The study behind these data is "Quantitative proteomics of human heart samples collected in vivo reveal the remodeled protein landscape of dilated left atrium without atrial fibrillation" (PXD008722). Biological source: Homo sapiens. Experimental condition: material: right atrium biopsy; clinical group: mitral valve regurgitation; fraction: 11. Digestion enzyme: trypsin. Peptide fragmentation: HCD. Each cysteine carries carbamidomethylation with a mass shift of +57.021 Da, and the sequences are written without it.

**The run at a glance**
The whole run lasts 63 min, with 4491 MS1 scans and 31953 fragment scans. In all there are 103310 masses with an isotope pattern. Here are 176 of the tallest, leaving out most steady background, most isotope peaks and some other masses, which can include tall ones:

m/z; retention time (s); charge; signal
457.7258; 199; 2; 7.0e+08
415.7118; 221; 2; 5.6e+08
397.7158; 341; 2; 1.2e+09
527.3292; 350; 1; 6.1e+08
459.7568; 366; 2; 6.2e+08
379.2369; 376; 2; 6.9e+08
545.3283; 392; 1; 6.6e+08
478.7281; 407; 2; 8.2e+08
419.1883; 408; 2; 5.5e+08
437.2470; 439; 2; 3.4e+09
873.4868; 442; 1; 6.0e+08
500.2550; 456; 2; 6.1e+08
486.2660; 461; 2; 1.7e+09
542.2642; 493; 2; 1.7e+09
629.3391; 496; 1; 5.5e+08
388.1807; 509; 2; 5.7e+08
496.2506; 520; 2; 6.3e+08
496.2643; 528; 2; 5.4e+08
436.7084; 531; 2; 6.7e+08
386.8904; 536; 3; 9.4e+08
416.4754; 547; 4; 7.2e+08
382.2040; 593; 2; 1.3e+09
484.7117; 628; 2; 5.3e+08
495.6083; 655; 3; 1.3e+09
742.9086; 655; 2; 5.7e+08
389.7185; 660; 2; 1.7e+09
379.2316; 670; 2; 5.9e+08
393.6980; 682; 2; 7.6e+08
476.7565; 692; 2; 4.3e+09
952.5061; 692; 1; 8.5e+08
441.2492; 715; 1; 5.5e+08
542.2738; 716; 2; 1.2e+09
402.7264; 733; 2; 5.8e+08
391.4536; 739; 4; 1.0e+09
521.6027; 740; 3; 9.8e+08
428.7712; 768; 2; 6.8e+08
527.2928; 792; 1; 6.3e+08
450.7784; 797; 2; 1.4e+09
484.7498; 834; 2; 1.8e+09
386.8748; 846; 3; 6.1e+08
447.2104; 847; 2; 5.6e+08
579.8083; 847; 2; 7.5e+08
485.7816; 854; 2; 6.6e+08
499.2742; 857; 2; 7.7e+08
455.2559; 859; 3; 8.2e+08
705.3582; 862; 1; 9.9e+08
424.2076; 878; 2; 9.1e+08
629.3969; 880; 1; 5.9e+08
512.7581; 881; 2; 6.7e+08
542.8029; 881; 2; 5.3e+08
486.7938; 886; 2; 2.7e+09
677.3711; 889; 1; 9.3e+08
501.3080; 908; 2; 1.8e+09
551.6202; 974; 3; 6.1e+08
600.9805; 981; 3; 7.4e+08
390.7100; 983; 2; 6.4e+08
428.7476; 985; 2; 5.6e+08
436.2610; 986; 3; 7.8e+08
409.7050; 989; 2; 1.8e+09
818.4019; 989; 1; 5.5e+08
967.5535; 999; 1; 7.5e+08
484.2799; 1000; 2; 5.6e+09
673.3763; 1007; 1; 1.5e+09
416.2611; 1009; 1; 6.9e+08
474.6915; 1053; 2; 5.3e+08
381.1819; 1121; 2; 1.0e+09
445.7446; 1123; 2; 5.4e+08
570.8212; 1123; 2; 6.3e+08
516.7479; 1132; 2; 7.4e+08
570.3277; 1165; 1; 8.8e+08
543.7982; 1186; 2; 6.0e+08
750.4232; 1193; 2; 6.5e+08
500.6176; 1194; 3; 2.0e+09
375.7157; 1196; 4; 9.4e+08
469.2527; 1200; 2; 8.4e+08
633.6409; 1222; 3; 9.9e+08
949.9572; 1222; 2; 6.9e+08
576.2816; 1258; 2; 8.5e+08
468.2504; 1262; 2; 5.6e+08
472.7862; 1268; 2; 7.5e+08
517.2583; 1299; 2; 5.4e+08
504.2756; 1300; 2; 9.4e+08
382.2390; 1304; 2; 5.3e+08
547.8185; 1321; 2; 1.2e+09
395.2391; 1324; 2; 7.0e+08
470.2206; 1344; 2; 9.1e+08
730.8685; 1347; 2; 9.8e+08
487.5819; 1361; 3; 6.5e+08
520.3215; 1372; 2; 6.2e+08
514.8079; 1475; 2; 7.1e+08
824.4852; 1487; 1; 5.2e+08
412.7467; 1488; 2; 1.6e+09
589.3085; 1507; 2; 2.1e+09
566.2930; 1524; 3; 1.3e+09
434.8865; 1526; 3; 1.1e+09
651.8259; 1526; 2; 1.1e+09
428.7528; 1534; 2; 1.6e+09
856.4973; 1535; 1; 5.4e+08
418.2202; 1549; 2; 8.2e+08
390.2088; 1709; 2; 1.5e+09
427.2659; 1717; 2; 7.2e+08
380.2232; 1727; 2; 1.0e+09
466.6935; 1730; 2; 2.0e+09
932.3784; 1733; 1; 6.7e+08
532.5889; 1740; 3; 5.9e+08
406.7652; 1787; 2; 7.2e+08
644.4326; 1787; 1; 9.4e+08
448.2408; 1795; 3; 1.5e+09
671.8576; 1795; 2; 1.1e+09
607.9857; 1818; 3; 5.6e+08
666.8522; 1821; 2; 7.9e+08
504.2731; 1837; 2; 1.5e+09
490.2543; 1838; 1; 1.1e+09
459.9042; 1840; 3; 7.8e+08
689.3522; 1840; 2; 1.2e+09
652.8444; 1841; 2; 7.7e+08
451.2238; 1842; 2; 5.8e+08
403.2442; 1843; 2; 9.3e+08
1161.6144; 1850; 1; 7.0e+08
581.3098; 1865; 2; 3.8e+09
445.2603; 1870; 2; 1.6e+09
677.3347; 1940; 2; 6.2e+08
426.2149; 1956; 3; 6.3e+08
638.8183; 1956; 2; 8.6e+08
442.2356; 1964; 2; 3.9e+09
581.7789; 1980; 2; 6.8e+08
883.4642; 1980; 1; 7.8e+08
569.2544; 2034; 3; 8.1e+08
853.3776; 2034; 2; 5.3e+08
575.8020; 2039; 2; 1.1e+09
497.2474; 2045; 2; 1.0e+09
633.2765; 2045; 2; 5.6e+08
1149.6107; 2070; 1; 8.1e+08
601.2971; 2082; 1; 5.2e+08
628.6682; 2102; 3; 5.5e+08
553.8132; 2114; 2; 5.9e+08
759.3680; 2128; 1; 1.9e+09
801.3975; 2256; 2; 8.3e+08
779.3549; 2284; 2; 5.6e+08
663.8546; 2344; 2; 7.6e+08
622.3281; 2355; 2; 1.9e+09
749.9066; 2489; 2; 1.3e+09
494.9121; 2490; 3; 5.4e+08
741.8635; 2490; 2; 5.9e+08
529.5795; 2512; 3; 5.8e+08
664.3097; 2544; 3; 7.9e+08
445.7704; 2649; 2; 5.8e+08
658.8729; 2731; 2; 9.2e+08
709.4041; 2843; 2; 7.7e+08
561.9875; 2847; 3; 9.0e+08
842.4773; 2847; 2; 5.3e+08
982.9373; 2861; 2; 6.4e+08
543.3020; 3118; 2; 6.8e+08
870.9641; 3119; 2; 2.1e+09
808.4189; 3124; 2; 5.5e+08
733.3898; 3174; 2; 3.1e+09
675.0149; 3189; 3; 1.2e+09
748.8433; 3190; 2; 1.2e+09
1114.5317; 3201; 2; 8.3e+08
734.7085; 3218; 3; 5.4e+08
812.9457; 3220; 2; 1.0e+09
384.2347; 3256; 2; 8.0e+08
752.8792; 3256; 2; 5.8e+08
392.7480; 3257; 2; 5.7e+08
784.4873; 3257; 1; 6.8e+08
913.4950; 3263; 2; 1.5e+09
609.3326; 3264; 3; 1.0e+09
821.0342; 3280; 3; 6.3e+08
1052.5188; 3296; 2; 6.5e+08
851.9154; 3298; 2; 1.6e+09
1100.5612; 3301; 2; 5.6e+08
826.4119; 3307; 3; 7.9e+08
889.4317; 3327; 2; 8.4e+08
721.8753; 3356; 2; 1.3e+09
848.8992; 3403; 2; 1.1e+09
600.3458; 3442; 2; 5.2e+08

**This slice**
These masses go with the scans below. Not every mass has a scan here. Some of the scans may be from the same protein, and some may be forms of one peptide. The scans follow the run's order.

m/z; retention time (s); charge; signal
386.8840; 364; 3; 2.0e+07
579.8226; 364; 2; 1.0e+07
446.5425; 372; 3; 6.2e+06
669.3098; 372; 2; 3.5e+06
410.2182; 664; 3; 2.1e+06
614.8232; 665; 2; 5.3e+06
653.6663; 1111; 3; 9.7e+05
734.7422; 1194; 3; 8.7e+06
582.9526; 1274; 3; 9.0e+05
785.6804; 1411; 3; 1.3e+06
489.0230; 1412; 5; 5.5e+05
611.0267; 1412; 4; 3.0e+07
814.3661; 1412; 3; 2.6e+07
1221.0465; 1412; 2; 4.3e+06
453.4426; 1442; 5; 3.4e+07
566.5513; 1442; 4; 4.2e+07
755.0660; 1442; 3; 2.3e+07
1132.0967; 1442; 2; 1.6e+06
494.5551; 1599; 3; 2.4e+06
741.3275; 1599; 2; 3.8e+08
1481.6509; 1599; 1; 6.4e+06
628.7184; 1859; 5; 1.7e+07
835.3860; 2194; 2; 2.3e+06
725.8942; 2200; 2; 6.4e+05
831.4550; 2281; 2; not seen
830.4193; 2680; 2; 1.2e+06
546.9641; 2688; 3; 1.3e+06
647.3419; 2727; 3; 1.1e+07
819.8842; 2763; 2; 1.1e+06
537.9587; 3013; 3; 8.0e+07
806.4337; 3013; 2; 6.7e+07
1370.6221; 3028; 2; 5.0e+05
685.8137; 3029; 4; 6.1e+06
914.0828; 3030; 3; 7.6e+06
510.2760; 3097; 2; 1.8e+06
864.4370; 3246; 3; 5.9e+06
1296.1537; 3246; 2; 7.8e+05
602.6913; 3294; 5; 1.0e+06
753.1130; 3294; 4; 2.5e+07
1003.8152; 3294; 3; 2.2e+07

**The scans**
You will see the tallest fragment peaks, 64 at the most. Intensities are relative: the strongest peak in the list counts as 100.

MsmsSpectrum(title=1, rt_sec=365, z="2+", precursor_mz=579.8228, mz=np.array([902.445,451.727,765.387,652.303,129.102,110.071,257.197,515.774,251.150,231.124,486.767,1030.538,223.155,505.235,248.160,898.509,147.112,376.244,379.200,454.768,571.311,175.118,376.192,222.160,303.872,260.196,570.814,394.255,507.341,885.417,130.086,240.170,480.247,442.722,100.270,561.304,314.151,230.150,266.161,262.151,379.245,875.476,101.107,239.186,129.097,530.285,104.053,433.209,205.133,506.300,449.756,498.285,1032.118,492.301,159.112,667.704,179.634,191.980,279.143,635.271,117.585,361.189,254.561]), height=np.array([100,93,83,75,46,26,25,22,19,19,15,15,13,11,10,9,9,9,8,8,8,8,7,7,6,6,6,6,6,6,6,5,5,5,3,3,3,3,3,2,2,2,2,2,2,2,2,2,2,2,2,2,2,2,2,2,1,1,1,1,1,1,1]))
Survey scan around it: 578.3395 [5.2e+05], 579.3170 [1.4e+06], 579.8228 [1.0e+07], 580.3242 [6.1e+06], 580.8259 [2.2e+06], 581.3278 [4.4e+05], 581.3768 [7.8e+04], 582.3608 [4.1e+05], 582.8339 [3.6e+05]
First choice: KKHLFENSR
Match confidence: 99%
Marked peaks: 101.107: a1, 110.071: imm H, 175.118: y1, 223.155: int. HL-CO, 239.186: b2-H2O, 240.170: b2-NH3, 251.150: int. HL, 257.197: b2, 262.151: y2, 266.161: int. KH, 376.192: y3, 376.244: b3-H2O, 379.245: int. KHL, 394.255: b3, 442.722: y7-H2O²⁺, 451.727: y7²⁺, 505.235: y4, 507.341: b4, 515.774: y8²⁺, 570.814: precursor-H2O²⁺, 571.311: precursor-NH3²⁺, 635.271: y5-NH3, 652.303: y5, 765.387: y6, 885.417: y7-NH3, 902.445: y7, 1030.538: y8

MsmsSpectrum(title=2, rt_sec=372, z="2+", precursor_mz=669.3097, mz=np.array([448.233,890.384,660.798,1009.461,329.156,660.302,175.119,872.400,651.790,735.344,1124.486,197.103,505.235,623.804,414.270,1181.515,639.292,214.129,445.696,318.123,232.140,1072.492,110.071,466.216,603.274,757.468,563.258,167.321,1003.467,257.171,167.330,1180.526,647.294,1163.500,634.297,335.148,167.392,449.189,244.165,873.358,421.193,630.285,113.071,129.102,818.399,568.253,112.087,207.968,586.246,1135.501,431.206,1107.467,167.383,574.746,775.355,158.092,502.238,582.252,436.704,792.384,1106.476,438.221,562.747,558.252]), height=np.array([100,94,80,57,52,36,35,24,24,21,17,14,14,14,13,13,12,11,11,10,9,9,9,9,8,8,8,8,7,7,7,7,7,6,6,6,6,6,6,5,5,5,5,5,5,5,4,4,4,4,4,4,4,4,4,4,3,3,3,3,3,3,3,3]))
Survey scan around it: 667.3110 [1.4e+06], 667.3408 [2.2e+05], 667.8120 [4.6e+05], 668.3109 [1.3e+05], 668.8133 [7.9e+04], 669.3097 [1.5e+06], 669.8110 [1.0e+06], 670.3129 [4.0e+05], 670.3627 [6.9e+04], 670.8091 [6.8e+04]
First choice: GRDHHTADLCR
Match confidence: 99%
Marked peaks: 110.071: imm H, 112.087: imm R-NH3, 158.092: y1-NH3, 175.119: y1, 197.103: b2-NH3, 214.129: b2, 318.123: y2-NH3, 329.156: b3, 335.148: y2, 431.206: y3-NH3, 436.704: y7²⁺, 438.221: a4, 445.696: b8²⁺, 448.233: y3, 449.189: b4-NH3, 466.216: b4, 502.238: b9²⁺, 505.235: y8²⁺, 562.747: y9²⁺, 563.258: y4, 582.252: b10²⁺, 586.246: b5-NH3, 603.274: b5, 634.297: y5, 660.302: precursor-H2O²⁺, 660.798: precursor-NH3²⁺, 735.344: y6, 775.355: b7, 872.400: y7, 873.358: b8-NH3, 890.384: b8, 1003.467: b9, 1009.461: y8, 1106.476: y9-H2O, 1107.467: y9-NH3, 1124.486: y9, 1135.501: a10, 1163.500: b10

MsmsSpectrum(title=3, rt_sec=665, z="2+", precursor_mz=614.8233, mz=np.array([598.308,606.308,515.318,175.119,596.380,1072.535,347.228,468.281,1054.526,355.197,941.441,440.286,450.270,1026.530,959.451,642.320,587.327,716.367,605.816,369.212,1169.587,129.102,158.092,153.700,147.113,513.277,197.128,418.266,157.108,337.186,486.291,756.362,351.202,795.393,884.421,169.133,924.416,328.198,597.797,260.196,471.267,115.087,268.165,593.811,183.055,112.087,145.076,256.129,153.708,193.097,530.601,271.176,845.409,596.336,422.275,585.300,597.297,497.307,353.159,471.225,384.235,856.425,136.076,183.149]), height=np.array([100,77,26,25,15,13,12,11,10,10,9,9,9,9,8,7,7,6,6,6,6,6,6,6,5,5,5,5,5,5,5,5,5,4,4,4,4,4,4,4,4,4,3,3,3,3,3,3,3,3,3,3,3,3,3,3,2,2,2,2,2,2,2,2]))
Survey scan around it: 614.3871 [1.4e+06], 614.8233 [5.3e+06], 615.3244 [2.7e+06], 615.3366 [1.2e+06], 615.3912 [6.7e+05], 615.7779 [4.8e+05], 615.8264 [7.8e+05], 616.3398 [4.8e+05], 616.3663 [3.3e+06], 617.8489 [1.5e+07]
First choice: RLNEENQGLR
Match confidence: 99%
Marked peaks: 112.087: imm R-NH3, 157.108: y1-H2O, 158.092: y1-NH3, 175.119: y1, 271.176: y2-NH3, 328.198: y3-NH3, 384.235: b3, 471.225: b8²⁺, 513.277: b4, 587.327: y5, 605.816: precursor-H2O²⁺, 606.308: precursor-NH3²⁺, 642.320: b5, 716.367: y6, 756.362: b6, 845.409: y7, 856.425: a7, 884.421: b7, 924.416: b8-NH3, 941.441: b8, 959.451: y8, 1026.530: a9, 1054.526: b9, 1072.535: y9

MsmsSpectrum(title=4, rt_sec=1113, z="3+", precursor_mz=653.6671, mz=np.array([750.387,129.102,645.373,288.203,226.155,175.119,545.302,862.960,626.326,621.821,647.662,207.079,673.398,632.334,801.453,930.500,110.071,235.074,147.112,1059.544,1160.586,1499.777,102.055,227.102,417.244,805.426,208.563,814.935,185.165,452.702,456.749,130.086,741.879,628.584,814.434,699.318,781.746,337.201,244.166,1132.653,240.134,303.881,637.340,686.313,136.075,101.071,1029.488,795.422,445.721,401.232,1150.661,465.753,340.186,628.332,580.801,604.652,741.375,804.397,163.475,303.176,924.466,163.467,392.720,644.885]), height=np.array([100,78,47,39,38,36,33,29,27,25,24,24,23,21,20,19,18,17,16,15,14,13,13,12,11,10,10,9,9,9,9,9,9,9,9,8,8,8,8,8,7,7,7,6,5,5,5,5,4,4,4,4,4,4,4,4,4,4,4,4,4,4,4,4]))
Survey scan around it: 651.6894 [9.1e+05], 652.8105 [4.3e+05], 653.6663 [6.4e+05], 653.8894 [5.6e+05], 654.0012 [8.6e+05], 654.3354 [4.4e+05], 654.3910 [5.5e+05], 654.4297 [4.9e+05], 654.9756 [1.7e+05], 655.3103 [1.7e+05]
First choice: M[Oxidation]SPKPELTEEQKQEIR
Match confidence: 99%
Marked peaks: 101.071: imm Q, 102.055: imm E, 175.119: y1, 207.079: a2, 226.155: int. PK, 227.102: int. PE, 235.074: b2, 288.203: y2, 337.201: y5²⁺, 340.186: int. PEL, 392.720: y6-NH3²⁺, 401.232: y6²⁺, 417.244: y3, 456.749: y7-H2O²⁺, 465.753: y7²⁺, 545.302: y4, 580.801: y9²⁺, 604.652: y15³⁺, 628.332: y10-H2O²⁺, 632.334: precursor-CH4SO³⁺, 637.340: y10²⁺, 647.662: precursor-H2O³⁺, 673.398: y5, 686.313: b6, 699.318: int. PELTEE, 741.375: y12-H2O²⁺, 741.879: y12-NH3²⁺, 750.387: y12²⁺, 801.453: y6, 805.426: y13-H2O²⁺, 814.434: y13²⁺, 814.935: y13²⁺ M+1, 862.960: y14²⁺, 930.500: y7, 1029.488: b9, 1059.544: y8, 1160.586: y9, 1499.777: y12

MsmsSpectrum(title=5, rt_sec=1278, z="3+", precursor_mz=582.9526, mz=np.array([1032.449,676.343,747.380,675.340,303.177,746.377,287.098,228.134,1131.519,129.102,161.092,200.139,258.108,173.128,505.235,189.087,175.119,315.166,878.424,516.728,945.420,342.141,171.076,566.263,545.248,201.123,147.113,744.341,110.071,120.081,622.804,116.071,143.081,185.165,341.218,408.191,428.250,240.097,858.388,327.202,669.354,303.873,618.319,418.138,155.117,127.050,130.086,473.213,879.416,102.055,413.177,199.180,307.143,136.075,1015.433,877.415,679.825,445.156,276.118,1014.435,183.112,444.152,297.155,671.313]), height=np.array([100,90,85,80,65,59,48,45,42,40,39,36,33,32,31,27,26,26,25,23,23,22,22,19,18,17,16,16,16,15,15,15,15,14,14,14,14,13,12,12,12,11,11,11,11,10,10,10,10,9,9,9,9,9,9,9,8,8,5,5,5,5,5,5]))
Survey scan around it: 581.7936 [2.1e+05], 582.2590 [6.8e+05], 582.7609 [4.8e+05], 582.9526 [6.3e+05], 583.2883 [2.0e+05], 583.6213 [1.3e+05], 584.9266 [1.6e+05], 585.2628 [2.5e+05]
First choice: TSSINLVSSNAQHTCK
Match confidence: 99%
Marked peaks: 110.071: imm H, 129.102: y1-H2O, 130.086: y1-NH3, 147.113: y1, 161.092: a2, 171.076: b2-H2O, 189.087: b2, 258.108: b3-H2O, 276.118: b3, 297.155: int. SIN-H2O, 307.143: y2, 315.166: int. SIN, 327.202: int. NLV, 341.218: int. INL, 408.191: y3, 428.250: int. SINL, 473.213: y8²⁺, 516.728: y9²⁺, 545.248: y4, 566.263: y10²⁺, 622.804: y11²⁺, 671.313: y12-NH3²⁺, 679.825: y12²⁺, 744.341: y6, 858.388: y7, 945.420: y8, 1014.435: y9-H2O, 1032.449: y9, 1131.519: y10

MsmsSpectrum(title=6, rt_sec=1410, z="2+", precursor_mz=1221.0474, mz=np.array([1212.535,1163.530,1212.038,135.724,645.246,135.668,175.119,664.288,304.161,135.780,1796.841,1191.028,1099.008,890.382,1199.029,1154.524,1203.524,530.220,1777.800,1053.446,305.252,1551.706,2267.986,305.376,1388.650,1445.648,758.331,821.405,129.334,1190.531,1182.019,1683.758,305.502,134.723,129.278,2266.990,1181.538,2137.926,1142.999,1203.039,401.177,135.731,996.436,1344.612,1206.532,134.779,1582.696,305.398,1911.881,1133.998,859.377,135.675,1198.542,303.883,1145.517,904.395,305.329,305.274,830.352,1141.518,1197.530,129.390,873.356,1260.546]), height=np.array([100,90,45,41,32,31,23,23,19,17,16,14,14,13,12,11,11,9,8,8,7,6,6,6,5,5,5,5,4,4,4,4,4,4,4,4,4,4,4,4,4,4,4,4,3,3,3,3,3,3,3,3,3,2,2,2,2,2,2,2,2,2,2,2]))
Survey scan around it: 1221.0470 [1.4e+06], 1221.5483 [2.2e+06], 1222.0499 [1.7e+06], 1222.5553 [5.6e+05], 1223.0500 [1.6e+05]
First choice: DEREDITHTYKYPEGSSEER
Match confidence: 99%
Marked peaks: 175.119: y1, 304.161: y2, 401.177: b3, 530.220: b4, 645.246: b5, 664.288: y6, 758.331: b6, 859.377: b7, 873.356: y8-NH3, 890.382: y8, 996.436: b8, 1053.446: y9, 1099.008: y18²⁺, 1133.998: b19²⁺, 1154.524: y19-H2O²⁺, 1163.530: y19²⁺, 1181.538: y10, 1212.038: precursor-H2O²⁺, 1212.535: precursor-NH3²⁺, 1260.546: b10, 1344.612: y11, 1388.650: b11, 1445.648: y12, 1551.706: b12, 1683.758: y14, 1777.800: b14, 1796.841: y15, 1911.881: y16, 2137.926: b18

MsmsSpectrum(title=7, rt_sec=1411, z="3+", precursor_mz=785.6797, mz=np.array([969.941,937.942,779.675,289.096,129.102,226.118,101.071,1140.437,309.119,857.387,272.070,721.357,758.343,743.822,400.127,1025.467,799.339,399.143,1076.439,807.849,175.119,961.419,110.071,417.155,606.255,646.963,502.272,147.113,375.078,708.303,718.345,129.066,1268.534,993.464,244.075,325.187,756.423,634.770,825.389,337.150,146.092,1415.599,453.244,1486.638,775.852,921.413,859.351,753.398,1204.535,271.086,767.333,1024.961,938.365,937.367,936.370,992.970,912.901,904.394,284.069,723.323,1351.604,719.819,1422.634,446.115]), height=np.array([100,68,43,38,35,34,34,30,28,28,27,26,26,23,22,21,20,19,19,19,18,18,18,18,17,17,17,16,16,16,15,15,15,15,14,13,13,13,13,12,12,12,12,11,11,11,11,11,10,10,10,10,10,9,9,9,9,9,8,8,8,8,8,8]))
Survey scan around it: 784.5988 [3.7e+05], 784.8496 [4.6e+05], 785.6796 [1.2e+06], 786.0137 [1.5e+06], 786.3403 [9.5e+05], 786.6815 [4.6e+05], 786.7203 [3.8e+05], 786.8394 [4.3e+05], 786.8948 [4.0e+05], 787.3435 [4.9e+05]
First choice: QCQPQVQAFKDCM[Oxidation]SEQQAR
Match confidence: 99%
Marked peaks: 101.071: a1, 175.119: y1, 226.118: int. QP, 271.086: b2-H2O, 272.070: b2-NH3, 289.096: b2, 325.187: int. PQV, 399.143: b3-H2O, 400.127: b3-NH3, 417.155: b3, 453.244: int. QPQV, 502.272: y4, 634.770: y10²⁺, 646.963: y16³⁺, 708.303: y11²⁺, 718.345: y6, 723.323: b6-H2O, 743.822: y12²⁺, 775.852: y13-CH4SO²⁺, 779.675: precursor-H2O³⁺, 799.339: y13-NH3²⁺, 807.849: y13²⁺, 825.389: y14-CH4SO²⁺, 857.387: y14²⁺, 912.901: y15-NH3²⁺, 921.413: y15²⁺, 937.942: y16-CH4SO²⁺, 961.419: y16-NH3²⁺, 969.941: y16²⁺, 1024.961: y17-H2O²⁺, 1025.467: y17-H2O²⁺ M+1, 1076.439: y9-CH4SO, 1140.437: y9, 1204.535: y10-CH4SO, 1268.534: y10, 1351.604: y11-CH4SO, 1415.599: y11, 1422.634: y12-CH4SO, 1486.638: y12

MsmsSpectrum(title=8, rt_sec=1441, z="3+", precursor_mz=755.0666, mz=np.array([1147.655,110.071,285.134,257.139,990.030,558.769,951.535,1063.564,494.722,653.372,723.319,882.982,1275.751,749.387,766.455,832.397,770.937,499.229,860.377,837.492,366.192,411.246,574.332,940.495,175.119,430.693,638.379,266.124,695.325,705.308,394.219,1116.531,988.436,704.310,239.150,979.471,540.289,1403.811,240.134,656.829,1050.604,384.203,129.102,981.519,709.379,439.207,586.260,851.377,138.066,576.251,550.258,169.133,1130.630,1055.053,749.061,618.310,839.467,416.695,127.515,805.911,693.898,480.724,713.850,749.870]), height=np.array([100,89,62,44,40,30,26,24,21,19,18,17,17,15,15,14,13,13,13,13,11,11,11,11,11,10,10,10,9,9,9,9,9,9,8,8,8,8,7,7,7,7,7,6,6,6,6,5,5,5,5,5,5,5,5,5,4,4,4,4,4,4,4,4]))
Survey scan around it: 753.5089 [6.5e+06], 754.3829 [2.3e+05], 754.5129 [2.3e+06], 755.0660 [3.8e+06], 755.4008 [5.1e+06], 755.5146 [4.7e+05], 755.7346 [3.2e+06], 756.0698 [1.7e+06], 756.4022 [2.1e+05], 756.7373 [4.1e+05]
First choice: HFVDSHHQKPVNAIIEHVR
Match confidence: 99%
Marked peaks: 110.071: imm H, 175.119: y1, 257.139: a2, 266.124: int. HQ, 285.134: b2, 366.192: b3-H2O, 384.203: b3, 394.219: y3-NH3, 411.246: y3, 430.693: b7²⁺, 494.722: b8²⁺, 499.229: b4, 540.289: y4, 550.258: b9-NH3²⁺, 558.769: b9²⁺, 574.332: y10²⁺, 586.260: b5, 638.379: y11²⁺, 653.372: y5, 656.829: b11²⁺, 693.898: y12-NH3²⁺, 695.325: a6, 705.308: b6-H2O, 709.379: y18³⁺, 713.850: b12²⁺, 723.319: b6, 749.061: precursor-H2O³⁺, 749.387: precursor-NH3³⁺, 766.455: y6, 770.937: y13²⁺, 805.911: b14²⁺, 837.492: y7, 839.467: y14²⁺, 860.377: b7, 882.982: y15²⁺, 940.495: y16²⁺, 951.535: y8, 981.519: y17-NH3²⁺, 988.436: b8, 990.030: y17²⁺, 1050.604: y9, 1055.053: y18-NH3²⁺, 1063.564: y18²⁺, 1116.531: b9, 1130.630: y10-NH3, 1147.655: y10, 1275.751: y11, 1403.811: y12

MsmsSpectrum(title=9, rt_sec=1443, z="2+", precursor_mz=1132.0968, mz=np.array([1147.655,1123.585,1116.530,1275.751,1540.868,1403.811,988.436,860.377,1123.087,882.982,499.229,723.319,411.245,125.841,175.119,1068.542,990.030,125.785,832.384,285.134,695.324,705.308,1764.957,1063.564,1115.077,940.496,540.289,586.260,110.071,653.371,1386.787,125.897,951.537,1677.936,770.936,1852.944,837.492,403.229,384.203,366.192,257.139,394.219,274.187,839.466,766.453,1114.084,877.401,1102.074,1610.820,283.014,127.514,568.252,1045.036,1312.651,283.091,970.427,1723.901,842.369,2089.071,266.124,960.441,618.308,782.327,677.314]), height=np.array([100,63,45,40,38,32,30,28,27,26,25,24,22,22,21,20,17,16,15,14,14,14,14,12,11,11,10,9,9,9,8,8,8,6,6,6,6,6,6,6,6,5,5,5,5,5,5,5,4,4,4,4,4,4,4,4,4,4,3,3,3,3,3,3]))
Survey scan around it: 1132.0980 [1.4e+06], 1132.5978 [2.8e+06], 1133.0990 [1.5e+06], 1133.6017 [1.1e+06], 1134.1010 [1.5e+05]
Same neutral mass as scan 8, at another charge and at about the same time. The peaks in common include that scan's y11, y12, y13²⁺, y14²⁺, y15²⁺, y16²⁺, y17²⁺ and y18²⁺.
First choice: HFVDSHHQKPVNAIIEHVR
Match confidence: 99%
Marked peaks: 110.071: imm H, 175.119: y1, 257.139: a2, 266.124: int. HQ, 274.187: y2, 285.134: b2, 366.192: b3-H2O, 384.203: b3, 394.219: y3-NH3, 411.245: y3, 499.229: b4, 540.289: y4, 568.252: b5-H2O, 586.260: b5, 653.371: y5, 695.324: a6, 705.308: b6-H2O, 723.319: b6, 766.453: y6, 770.936: y13²⁺, 832.384: a7, 837.492: y7, 839.466: y14²⁺, 842.369: b7-H2O, 860.377: b7, 882.982: y15²⁺, 940.496: y16²⁺, 951.537: y8, 960.441: a8, 970.427: b8-H2O, 988.436: b8, 990.030: y17²⁺, 1045.036: b18²⁺, 1063.564: y18²⁺, 1116.530: b9, 1123.087: precursor-H2O²⁺, 1123.585: precursor-NH3²⁺, 1147.655: y10, 1275.751: y11, 1312.651: b11, 1386.787: y12-NH3, 1403.811: y12, 1540.868: y13, 1610.820: b14, 1677.936: y14, 1723.901: b15, 1764.957: y15, 1852.944: b16, 2089.071: b18

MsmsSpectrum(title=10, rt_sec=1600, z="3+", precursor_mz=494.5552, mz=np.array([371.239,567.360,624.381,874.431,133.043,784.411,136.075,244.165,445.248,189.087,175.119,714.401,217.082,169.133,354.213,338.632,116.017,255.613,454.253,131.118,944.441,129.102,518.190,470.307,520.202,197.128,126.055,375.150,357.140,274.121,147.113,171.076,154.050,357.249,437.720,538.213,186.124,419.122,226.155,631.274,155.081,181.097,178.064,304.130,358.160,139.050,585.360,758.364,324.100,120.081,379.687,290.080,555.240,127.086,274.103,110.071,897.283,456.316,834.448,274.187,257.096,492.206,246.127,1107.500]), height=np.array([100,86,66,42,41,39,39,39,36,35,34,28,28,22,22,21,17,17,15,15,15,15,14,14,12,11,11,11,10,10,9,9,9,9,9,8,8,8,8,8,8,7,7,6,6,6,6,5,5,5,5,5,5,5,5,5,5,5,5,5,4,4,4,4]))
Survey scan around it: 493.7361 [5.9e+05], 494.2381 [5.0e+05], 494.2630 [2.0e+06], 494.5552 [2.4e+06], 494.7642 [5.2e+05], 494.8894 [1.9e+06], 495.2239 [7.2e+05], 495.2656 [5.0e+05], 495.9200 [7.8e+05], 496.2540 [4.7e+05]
First choice: SEGTYCCGPVPVR
Match confidence: 99%
Marked peaks: 127.086: int. GP-CO, 133.043: imm C(cam), 136.075: imm Y, 155.081: int. GP, 169.133: int. PV-CO, 175.119: y1, 186.124: y3²⁺, 189.087: a2, 197.128: int. PV, 217.082: b2, 274.103: b3, 274.187: y2, 324.100: int. YC, 354.213: y3-NH3, 357.140: b4-H2O, 371.239: y3, 375.150: b4, 470.307: y4, 520.202: b5-H2O, 538.213: b5, 567.360: y5, 624.381: y6, 784.411: y7, 897.283: b8-H2O, 944.441: y8, 1107.500: y9

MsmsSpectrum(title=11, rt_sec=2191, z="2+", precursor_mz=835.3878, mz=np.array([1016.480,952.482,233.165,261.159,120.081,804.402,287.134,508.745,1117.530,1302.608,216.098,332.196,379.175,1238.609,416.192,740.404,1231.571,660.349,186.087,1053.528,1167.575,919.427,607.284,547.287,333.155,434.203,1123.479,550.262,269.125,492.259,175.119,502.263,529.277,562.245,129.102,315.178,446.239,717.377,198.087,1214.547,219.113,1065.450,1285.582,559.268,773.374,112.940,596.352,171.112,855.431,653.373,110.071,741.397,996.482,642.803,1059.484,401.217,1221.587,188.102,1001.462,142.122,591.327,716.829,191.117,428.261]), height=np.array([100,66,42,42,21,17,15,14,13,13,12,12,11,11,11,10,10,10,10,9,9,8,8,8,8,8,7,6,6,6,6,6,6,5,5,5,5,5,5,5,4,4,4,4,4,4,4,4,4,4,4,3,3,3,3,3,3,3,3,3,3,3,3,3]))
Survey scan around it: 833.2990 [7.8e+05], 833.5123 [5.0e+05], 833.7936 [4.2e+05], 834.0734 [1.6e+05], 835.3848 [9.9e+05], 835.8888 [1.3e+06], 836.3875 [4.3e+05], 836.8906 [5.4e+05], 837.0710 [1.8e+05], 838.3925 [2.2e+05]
First choice: IFANTP[Oxidation]DSGCVLGM[Oxidation]R
Match confidence: 70%
Next best: another sequence or form - 30%
Marked peaks: 120.081: imm F, 175.119: y1, 233.165: a2, 261.159: b2, 269.125: int. ANT-H2O, 287.134: int. ANT, 315.178: y3-CH4SO, 332.196: b3, 333.155: int. FAN, 379.175: y3, 428.261: y4-CH4SO, 434.203: int. FANT, 446.239: b4, 492.259: y4, 529.277: b5-H2O, 547.287: b5, 562.245: y10²⁺, 591.327: y5, 1059.484: y10-CH4SO, 1123.479: y10

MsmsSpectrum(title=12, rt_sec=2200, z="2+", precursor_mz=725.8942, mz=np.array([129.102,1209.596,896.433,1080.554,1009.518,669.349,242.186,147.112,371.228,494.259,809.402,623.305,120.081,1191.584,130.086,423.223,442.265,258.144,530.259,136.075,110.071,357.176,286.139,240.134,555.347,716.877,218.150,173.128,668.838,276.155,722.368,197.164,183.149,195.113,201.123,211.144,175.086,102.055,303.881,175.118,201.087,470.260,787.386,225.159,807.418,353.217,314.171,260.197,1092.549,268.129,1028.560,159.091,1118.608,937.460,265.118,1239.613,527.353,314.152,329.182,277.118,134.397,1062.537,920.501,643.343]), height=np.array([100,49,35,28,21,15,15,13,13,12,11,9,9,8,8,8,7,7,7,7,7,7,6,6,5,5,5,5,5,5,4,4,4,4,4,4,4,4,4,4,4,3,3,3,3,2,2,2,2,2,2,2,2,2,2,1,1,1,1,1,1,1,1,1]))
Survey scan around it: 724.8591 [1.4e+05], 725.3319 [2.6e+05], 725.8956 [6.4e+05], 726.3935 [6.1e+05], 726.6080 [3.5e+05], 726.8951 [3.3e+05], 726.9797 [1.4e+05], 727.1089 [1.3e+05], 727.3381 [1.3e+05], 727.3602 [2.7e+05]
First choice: LKEALSSVEAFEK
Match confidence: 99%
Marked peaks: 102.055: imm E, 120.081: imm F, 129.102: y1-H2O, 130.086: y1-NH3, 147.112: y1, 173.128: int. LS-CO, 201.087: int. EA, 201.123: int. LS, 225.159: b2-NH3, 242.186: b2, 258.144: y2-H2O, 276.155: y2, 277.118: int. FE, 314.171: int. EAL, 329.182: int. KEA, 353.217: b3-H2O, 371.228: b3, 423.223: y3, 442.265: b4, 470.260: b9-H2O²⁺, 494.259: y4, 527.353: a5, 555.347: b5, 623.305: y5, 669.349: y12²⁺, 722.368: y6, 809.402: y7, 896.433: y8, 1009.518: y9, 1028.560: b10, 1062.537: y10-H2O, 1080.554: y10, 1191.584: y11-H2O, 1209.596: y11

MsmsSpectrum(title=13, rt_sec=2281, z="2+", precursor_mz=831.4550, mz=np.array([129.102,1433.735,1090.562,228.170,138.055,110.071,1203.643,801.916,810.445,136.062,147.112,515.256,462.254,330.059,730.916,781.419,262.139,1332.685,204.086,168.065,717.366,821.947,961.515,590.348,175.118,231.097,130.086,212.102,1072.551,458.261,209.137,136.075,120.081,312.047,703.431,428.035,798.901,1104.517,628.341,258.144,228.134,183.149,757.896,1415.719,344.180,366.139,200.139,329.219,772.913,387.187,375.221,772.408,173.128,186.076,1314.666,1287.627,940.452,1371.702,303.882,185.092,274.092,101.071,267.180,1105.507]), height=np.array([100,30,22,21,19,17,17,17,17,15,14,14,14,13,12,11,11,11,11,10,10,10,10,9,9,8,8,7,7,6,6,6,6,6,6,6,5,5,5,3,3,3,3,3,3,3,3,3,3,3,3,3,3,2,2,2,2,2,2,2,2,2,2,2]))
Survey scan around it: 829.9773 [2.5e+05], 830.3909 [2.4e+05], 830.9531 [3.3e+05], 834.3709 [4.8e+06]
First choice: VKTEIEEELKSLDK via the M+1 peak
Match confidence: 99%
Marked peaks: 129.102: y1-H2O, 130.086: y1-NH3, 147.112: y1, 228.170: b2, 262.139: y2, 329.219: b3, 344.180: int. TEI, 375.221: y3, 458.261: b4, 462.254: y4, 590.348: y5, 703.431: y6, 717.366: y12²⁺, 757.896: b13²⁺, 772.408: y13-H2O²⁺, 772.913: y13-NH3²⁺, 781.419: y13²⁺, 821.947: precursor-H2O²⁺, 940.452: b8-H2O, 961.515: y8, 1072.551: y9-H2O, 1090.562: y9, 1203.643: y10, 1314.666: y11-H2O, 1332.685: y11, 1415.719: y12-H2O, 1433.735: y12

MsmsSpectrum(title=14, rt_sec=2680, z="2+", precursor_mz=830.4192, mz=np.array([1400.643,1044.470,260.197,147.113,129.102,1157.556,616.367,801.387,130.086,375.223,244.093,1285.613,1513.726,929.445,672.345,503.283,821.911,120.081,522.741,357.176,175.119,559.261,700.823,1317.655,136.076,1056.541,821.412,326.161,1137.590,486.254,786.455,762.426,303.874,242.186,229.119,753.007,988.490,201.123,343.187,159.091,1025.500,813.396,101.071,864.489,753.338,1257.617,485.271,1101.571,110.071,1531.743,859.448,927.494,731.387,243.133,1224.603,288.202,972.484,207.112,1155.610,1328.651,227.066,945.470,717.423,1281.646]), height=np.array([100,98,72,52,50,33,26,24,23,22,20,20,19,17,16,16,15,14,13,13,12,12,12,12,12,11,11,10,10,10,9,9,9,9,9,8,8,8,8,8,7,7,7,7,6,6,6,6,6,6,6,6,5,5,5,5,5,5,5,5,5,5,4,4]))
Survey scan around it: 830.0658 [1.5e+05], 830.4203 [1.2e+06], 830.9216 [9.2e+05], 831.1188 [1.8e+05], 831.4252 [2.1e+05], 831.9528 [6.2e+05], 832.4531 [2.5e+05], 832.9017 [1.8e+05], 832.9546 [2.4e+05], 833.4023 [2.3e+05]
First choice: WRSEIEQDIQDLK
Match confidence: 99%
Marked peaks: 101.071: imm Q, 129.102: y1-H2O, 130.086: y1-NH3, 147.113: y1, 159.091: imm W, 201.123: int. DI-CO, 229.119: int. DI, 242.186: y2-H2O, 243.133: int. EI, 244.093: int. QD, 260.197: y2, 326.161: b2-NH3, 343.187: b2, 357.176: int. QDI, 375.223: y3, 485.271: y4-H2O, 486.254: y4-NH3, 503.283: y4, 522.741: b8²⁺, 559.261: b4, 616.367: y5, 672.345: b5, 700.823: b11²⁺, 731.387: y6, 801.387: b6, 821.412: precursor-H2O²⁺, 821.911: precursor-NH3²⁺, 859.448: y7, 929.445: b7, 988.490: y8, 1044.470: b8, 1101.571: y9, 1157.556: b9, 1257.617: a10, 1285.613: b10, 1317.655: y11, 1400.643: b11, 1513.726: b12

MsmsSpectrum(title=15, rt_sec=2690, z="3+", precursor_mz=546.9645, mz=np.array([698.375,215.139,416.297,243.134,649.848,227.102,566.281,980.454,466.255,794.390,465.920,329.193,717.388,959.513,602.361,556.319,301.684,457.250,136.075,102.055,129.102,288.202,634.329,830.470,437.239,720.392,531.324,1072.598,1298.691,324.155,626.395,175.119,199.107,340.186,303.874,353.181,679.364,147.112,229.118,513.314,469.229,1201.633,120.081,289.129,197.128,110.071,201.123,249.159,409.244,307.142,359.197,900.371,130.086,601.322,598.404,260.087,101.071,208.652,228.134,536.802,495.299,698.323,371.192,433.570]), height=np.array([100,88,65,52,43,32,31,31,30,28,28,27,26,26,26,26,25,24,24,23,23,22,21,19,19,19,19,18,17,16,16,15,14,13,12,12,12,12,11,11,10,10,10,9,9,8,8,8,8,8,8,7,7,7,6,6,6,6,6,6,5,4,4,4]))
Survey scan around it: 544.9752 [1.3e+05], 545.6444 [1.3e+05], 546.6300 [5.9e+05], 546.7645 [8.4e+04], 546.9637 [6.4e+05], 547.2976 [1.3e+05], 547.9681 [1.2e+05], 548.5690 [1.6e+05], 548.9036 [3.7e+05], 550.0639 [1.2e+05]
First choice: unidentified

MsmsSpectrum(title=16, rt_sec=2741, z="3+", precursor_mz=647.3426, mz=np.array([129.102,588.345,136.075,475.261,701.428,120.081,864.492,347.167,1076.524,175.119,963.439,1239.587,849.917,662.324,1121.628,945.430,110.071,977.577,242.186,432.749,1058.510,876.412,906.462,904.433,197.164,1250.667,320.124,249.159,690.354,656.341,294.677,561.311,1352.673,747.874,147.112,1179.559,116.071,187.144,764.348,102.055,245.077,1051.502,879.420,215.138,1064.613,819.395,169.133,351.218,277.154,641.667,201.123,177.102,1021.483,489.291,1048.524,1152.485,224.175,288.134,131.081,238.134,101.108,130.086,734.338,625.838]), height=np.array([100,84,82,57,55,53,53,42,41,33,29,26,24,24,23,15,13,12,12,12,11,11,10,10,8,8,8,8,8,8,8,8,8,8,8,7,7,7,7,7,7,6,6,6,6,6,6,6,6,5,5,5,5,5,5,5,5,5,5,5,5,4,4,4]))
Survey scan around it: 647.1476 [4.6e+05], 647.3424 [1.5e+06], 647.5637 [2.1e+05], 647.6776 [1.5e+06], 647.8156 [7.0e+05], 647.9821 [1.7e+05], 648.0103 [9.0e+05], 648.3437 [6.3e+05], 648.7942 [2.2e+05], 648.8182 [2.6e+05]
First choice: KLGFDEEGSLYILKGDR
Match confidence: 99%
Marked peaks: 101.108: a1, 102.055: imm E, 120.081: imm F, 136.075: imm Y, 175.119: y1, 201.123: int. SL, 224.175: b2-H2O, 238.134: y4²⁺, 242.186: b2, 245.077: int. DE, 249.159: int. LY-CO, 277.154: int. LY, 294.677: y5²⁺, 320.124: int. GFD, 347.167: y3, 351.218: y6²⁺, 432.749: y7²⁺, 475.261: y4, 489.291: y8²⁺, 588.345: y5, 625.838: y11²⁺, 641.667: precursor-NH3³⁺, 701.428: y6, 747.874: y13²⁺, 849.917: y15²⁺, 864.492: y7, 876.412: b8, 906.462: y16²⁺, 945.430: b9-H2O, 963.439: b9, 977.577: y8, 1048.524: a10, 1058.510: b10-H2O, 1064.613: y9, 1076.524: b10, 1121.628: y10, 1239.587: b11, 1250.667: y11, 1352.673: b12

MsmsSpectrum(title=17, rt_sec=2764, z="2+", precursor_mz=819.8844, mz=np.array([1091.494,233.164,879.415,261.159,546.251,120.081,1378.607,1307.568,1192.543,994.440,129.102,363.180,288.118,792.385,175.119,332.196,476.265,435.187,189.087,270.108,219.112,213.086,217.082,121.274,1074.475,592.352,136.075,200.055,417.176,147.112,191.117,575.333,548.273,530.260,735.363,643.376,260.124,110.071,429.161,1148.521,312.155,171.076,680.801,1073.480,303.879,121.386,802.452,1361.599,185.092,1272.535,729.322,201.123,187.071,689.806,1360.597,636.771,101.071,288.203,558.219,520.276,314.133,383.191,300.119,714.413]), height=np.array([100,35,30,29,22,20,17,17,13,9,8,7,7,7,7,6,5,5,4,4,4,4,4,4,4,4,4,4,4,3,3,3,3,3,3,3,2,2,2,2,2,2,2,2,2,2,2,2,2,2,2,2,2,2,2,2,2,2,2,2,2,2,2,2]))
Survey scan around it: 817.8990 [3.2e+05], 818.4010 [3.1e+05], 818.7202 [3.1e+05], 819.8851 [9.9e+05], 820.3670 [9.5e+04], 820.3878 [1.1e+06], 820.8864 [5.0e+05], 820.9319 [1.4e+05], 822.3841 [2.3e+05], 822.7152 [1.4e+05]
First choice: IFAN[Deamidated]TPDSGCVLGMR
Match confidence: 99%
Marked peaks: 120.081: imm F, 175.119: y1, 185.092: int. PD-CO, 187.071: int. AN[Deamidated], 189.087: int. N[Deamidated]T-CO, 191.117: int. FA-CO, 213.086: int. PD, 217.082: int. N[Deamidated]T, 219.112: int. FA, 233.164: a2, 261.159: b2, 270.108: int. AN[Deamidated]T-H2O, 288.118: int. AN[Deamidated]T, 300.119: int. PDS, 314.133: int. N[Deamidated]TP, 332.196: b3, 363.180: y3, 429.161: int. N[Deamidated]TPD, 435.187: int. FAN[Deamidated]T, 476.265: y4, 520.276: a5, 530.260: b5-H2O, 546.251: y10²⁺, 548.273: b5, 575.333: y5, 680.801: y13-H2O²⁺, 689.806: y13²⁺, 735.363: y6, 792.385: y7, 879.415: y8, 994.440: y9, 1073.480: y10-H2O, 1074.475: y10-NH3, 1091.494: y10, 1192.543: y11, 1307.568: y12, 1360.597: y13-H2O, 1361.599: y13-H2O M+1, 1378.607: y13

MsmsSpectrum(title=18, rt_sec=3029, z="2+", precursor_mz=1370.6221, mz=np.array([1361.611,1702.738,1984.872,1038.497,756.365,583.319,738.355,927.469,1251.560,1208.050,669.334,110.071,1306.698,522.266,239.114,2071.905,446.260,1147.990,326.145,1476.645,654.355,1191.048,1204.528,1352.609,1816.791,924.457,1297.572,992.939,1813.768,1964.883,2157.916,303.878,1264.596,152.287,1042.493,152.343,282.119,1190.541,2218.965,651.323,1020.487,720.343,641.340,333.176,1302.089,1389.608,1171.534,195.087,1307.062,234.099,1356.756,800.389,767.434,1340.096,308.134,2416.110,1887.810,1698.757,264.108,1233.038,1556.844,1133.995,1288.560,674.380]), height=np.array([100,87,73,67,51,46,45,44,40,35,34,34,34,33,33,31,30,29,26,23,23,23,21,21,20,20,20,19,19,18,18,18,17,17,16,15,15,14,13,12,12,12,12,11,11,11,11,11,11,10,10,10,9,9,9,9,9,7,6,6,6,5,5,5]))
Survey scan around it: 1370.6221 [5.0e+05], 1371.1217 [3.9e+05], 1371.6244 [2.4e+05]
First choice: HTSPVFSPANPESSMEDCLAHLGEK
Match confidence: 99%
Marked peaks: 110.071: imm H, 239.114: b2, 308.134: b3-H2O, 326.145: b3, 333.176: y3, 446.260: y4, 522.266: b5, 583.319: y5, 641.340: a6, 651.323: b6-H2O, 654.355: y6, 669.334: b6, 738.355: b7-H2O, 756.365: b7, 767.434: y7, 924.457: b9, 927.469: y8, 992.939: y18²⁺, 1020.487: b10-H2O, 1038.497: b10, 1042.493: y9, 1147.990: b21²⁺, 1171.534: y10, 1204.528: b22²⁺, 1208.050: y22²⁺, 1233.038: b23²⁺, 1251.560: y23²⁺, 1264.596: b12, 1288.560: b24-H2O²⁺, 1297.572: b24²⁺, 1302.089: y24²⁺, 1361.611: precursor-H2O²⁺, 1389.608: y12, 1476.645: y13, 1702.738: y15, 1813.768: b17, 1816.791: y16, 1887.810: y17, 1984.872: y18, 2071.905: y19, 2157.916: b20, 2218.965: y20

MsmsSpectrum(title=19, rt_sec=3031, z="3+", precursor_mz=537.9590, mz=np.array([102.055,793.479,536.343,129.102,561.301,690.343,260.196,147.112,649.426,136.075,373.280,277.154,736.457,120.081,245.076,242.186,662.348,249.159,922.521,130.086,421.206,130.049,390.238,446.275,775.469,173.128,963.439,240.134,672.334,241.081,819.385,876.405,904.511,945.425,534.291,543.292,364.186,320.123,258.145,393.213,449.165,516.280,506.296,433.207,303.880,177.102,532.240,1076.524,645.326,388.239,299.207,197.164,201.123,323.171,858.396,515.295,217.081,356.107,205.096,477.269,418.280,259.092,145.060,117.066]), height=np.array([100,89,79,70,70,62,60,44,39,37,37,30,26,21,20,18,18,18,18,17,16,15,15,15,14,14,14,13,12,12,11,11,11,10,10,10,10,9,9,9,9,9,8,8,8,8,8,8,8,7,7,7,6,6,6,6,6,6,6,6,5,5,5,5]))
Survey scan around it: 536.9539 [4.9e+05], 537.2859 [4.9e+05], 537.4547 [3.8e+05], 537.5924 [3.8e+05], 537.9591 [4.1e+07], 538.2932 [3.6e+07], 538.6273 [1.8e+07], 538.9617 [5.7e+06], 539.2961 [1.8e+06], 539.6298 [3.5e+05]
Relative to scan 16, the neutral mass is about 328.15 Da lighter. The peaks in common include that scan's b2, b8, b9 and b10. Moved by the same mass: that scan's y4 to 147.112 (y1 here), y5 to 260.196 (y2 here), y6 to 373.280 (y3 here), y7 to 536.343 (y4 here), y8 to 649.426 (y5 here).
First choice: KLGFDEEGSLYILK
Match confidence: 99%
Marked peaks: 102.055: imm E, 117.066: int. GS-CO, 120.081: imm F, 129.102: y1-H2O, 130.086: y1-NH3, 136.075: imm Y, 145.060: int. GS, 147.112: y1, 173.128: int. SL-CO, 177.102: int. GF-CO, 201.123: int. SL, 205.096: int. GF, 217.081: int. DE-CO, 240.134: int. GSL-H2O, 241.081: int. EE-H2O, 242.186: b2, 245.076: int. DE, 249.159: int. LY-CO, 258.145: int. GSL, 259.092: int. EE, 260.196: y2, 277.154: int. LY, 299.207: b3, 320.123: int. GFD, 364.186: int. SLY, 373.280: y3, 388.239: y7-H2O²⁺, 390.238: int. LYI, 418.280: a4, 421.206: int. GSLY, 433.207: int. LGFD, 446.275: b4, 449.165: int. GFDE, 477.269: int. SLYI, 536.343: y4, 543.292: b5-H2O, 561.301: b5, 649.426: y5, 662.348: a6, 672.334: b6-H2O, 690.343: b6, 736.457: y6, 775.469: y7-H2O, 793.479: y7, 819.385: b7, 858.396: b8-H2O, 876.405: b8, 904.511: y8-H2O, 922.521: y8, 945.425: b9-H2O, 963.439: b9, 1076.524: b10

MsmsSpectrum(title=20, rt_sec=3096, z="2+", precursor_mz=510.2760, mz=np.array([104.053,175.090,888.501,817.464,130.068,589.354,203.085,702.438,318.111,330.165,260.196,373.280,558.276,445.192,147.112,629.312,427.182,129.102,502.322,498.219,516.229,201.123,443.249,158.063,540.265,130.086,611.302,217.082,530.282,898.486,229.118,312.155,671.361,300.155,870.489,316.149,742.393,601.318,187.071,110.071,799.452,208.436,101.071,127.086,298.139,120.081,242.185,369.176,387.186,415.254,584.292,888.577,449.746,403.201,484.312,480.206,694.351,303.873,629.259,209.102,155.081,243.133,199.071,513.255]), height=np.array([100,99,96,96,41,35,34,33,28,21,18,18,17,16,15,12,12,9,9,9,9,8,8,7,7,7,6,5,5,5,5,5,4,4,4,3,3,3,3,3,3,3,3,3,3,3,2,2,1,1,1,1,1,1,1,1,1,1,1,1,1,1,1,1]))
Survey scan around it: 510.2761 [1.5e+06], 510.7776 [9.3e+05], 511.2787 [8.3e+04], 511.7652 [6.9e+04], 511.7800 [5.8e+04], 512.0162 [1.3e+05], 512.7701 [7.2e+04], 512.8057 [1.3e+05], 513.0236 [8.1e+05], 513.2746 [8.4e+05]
First choice: MADLSELLK
Match confidence: 99%
Marked peaks: 104.053: imm M, 129.102: y1-H2O, 130.086: y1-NH3, 147.112: y1, 175.090: a2, 187.071: int. AD, 199.071: int. SE-H2O, 201.123: int. LS, 203.085: b2, 217.082: int. SE, 229.118: int. DL, 242.185: y2-H2O, 243.133: int. EL, 260.196: y2, 298.139: int. DLS-H2O, 300.155: int. ADL, 312.155: int. LSE-H2O, 316.149: int. DLS, 318.111: b3, 330.165: int. LSE, 373.280: y3, 387.186: int. ADLS, 443.249: int. LSEL, 445.192: int. DLSE, 484.312: y4-H2O, 502.322: y4, 589.354: y5, 629.259: b6-H2O, 702.438: y6, 799.452: y7-H2O, 817.464: y7, 870.489: y8-H2O, 888.501: y8

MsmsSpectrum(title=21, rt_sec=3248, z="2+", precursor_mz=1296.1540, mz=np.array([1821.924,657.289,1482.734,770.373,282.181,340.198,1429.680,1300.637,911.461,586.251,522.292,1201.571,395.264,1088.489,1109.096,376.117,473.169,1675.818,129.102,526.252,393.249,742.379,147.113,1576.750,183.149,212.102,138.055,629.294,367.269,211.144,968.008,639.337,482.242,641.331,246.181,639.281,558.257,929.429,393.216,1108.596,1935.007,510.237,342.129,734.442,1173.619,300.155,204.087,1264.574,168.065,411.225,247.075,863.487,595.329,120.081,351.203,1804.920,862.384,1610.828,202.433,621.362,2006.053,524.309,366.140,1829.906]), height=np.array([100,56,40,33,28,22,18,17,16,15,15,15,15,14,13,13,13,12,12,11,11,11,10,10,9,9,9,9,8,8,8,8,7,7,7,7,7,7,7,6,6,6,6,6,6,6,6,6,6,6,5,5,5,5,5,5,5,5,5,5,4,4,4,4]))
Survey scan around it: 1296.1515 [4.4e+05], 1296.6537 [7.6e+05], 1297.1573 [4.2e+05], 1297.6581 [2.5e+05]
First choice: MDEPIAIPNKPYTEEELVEFVK
Match confidence: 99%
Marked peaks: 120.081: imm F, 129.102: y1-H2O, 147.113: y1, 183.149: int. PI-CO, 211.144: int. PI, 212.102: int. PN, 246.181: y2, 247.075: b2, 282.181: int. PIA, 340.198: int. PNK, 342.129: int. DEP, 376.117: b3, 393.249: y3, 395.264: int. PIAI, 411.225: int. EPIA, 473.169: b4, 522.292: y4, 558.257: a5, 586.251: b5, 621.362: y5, 629.294: a6, 639.281: b6-H2O, 657.289: b6, 734.442: y6, 742.379: a7, 770.373: b7, 863.487: y7, 911.461: y15²⁺, 929.429: b16²⁺, 968.008: y16²⁺, 1108.596: y19²⁺, 1109.096: y19²⁺ M+1, 1482.734: y12, 1610.828: y13, 1821.924: y15, 1935.007: y16, 2006.053: y17

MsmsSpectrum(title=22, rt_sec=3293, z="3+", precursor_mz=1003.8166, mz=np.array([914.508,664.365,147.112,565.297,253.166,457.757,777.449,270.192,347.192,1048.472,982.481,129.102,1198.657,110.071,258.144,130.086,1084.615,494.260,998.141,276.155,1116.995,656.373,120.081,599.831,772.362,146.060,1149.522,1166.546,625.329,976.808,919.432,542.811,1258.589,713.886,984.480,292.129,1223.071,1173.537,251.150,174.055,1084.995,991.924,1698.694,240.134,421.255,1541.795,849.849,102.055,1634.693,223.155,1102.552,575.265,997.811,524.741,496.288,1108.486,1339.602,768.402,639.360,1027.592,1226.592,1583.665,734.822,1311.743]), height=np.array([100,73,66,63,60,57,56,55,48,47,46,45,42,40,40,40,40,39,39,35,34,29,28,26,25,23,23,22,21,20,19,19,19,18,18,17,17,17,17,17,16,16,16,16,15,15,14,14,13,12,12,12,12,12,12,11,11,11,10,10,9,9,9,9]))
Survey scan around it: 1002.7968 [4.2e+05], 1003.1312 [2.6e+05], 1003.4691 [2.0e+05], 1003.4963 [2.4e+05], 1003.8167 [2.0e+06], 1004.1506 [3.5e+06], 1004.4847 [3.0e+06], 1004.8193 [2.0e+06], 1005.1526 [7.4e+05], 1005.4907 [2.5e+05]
First choice: LRPEEM[Oxidation]FETW[Trp->Kynurenin]EDDLNGIHIVAFAEK
Match confidence: 90%
Marked peaks: 102.055: imm E, 110.071: imm H, 120.081: imm F, 129.102: y1-H2O, 130.086: y1-NH3, 147.112: y1, 223.155: int. IH-CO, 240.134: b4-NH3²⁺, 251.150: int. IH, 253.166: b2-NH3, 258.144: y2-H2O, 270.192: b2, 276.155: y2, 292.129: int. TW[Trp->Kynurenin], 347.192: y3, 421.255: int. GIHI, 457.757: y8²⁺, 494.260: y4, 496.288: b4, 524.741: b8²⁺, 542.811: y10²⁺, 565.297: y5, 575.265: b9²⁺, 599.831: y11²⁺, 625.329: b5, 656.373: y12²⁺, 664.365: y6, 713.886: y13²⁺, 734.822: b11²⁺, 772.362: b6, 777.449: y7, 849.849: b13²⁺, 914.508: y8, 919.432: b7, 982.481: precursor-CH4SO³⁺, 984.480: b8-CH4SO, 991.924: b16²⁺, 997.811: precursor-H2O³⁺, 998.141: precursor-NH3³⁺, 1027.592: y9, 1048.472: b8, 1084.615: y10, 1108.486: b18-NH3²⁺, 1116.995: b18²⁺, 1149.522: b9, 1173.537: b19²⁺, 1198.657: y11, 1223.071: b20²⁺, 1258.589: b21²⁺, 1311.743: y12, 1339.602: b10, 1541.795: y14, 1583.665: b12, 1634.693: b13-CH4SO, 1698.694: b13

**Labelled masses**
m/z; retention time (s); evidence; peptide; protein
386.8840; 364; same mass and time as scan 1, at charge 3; KKHLFENSR; ATAD1
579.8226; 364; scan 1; KKHLFENSR; ATAD1
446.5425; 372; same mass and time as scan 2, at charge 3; GRDHHTADLCR; TGM2
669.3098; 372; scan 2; GRDHHTADLCR; TGM2
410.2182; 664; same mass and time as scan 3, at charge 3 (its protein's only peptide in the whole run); RLNEENQGLR; RABEP2 (rests on one peptide)
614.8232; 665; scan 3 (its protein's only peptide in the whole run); RLNEENQGLR; RABEP2 (rests on one peptide)
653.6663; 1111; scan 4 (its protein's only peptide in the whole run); M[Oxidation]SPKPELTEEQKQEIR; CETN2 (rests on one peptide)
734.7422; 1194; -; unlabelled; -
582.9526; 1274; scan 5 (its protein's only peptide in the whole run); TSSINLVSSNAQHTCK; GPRIN3 (rests on one peptide)
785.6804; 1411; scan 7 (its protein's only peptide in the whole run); QCQPQVQAFKDCM[Oxidation]SEQQAR; COA4 (rests on one peptide)
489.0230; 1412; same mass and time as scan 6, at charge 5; DEREDITHTYKYPEGSSEER; TGM2
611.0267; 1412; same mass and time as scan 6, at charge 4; DEREDITHTYKYPEGSSEER; TGM2
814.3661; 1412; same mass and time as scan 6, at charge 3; DEREDITHTYKYPEGSSEER; TGM2
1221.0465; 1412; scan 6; DEREDITHTYKYPEGSSEER; TGM2
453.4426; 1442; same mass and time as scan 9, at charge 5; HFVDSHHQKPVNAIIEHVR; SND1
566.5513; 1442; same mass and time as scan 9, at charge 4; HFVDSHHQKPVNAIIEHVR; SND1
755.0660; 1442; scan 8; HFVDSHHQKPVNAIIEHVR; SND1
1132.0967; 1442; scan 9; HFVDSHHQKPVNAIIEHVR; SND1
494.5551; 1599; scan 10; SEGTYCCGPVPVR; TGM2
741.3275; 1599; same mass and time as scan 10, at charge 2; SEGTYCCGPVPVR; TGM2
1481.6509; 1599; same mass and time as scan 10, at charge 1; SEGTYCCGPVPVR; TGM2
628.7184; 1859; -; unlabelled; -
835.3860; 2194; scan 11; IFANTP[Oxidation]DSGCVLGM[Oxidation]R (uncertain); PFKM, if the peptide is right
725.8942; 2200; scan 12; LKEALSSVEAFEK; TRAPPC10
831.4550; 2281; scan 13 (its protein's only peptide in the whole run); VKTEIEEELKSLDK via the M+1 peak; BCL2L13 (rests on one peptide)
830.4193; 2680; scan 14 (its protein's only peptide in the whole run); WRSEIEQDIQDLK; USP28 (rests on one peptide)
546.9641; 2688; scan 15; unlabelled; -
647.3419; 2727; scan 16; KLGFDEEGSLYILKGDR; CASQ2
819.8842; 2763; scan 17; IFAN[Deamidated]TPDSGCVLGMR; PFKM
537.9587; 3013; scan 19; KLGFDEEGSLYILK; CASQ2
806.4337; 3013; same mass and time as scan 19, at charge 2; KLGFDEEGSLYILK; CASQ2
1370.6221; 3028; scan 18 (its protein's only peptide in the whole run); HTSPVFSPANPESSMEDCLAHLGEK; BCL2L13 (rests on one peptide)
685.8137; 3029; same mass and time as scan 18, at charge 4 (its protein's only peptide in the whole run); HTSPVFSPANPESSMEDCLAHLGEK; BCL2L13 (rests on one peptide)
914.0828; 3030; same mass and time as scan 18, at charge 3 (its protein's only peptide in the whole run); HTSPVFSPANPESSMEDCLAHLGEK; BCL2L13 (rests on one peptide)
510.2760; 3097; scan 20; MADLSELLK; HMOX2
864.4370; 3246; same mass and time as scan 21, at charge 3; MDEPIAIPNKPYTEEELVEFVK; CASQ2
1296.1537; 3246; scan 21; MDEPIAIPNKPYTEEELVEFVK; CASQ2
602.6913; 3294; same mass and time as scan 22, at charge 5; LRPEEM[Oxidation]FETW[Trp->Kynurenin]EDDLNGIHIVAFAEK; CASQ2
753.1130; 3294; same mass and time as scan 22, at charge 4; LRPEEM[Oxidation]FETW[Trp->Kynurenin]EDDLNGIHIVAFAEK; CASQ2
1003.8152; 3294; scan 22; LRPEEM[Oxidation]FETW[Trp->Kynurenin]EDDLNGIHIVAFAEK; CASQ2

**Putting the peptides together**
- Scans 2, 6 and 10: 3 peptides of Protein-glutamine gamma-glutamyltransferase 2 (TGM2, P21980). These scans cover residues 18-28, 365-377 and 434-453 of its 687 residues.
- Scans 13 and 18: 2 peptides of Bcl-2-like protein 13 (BCL2L13, Q9BXK5). These scans cover residues 59-72 and 86-110 of its 485 residues.
- Scans 16, 19, 21 and 22: 4 peptides of Calsequestrin-2 (CASQ2, O14958). These scans cover residues 105-121, 221-242 and 252-276 of its 399 residues.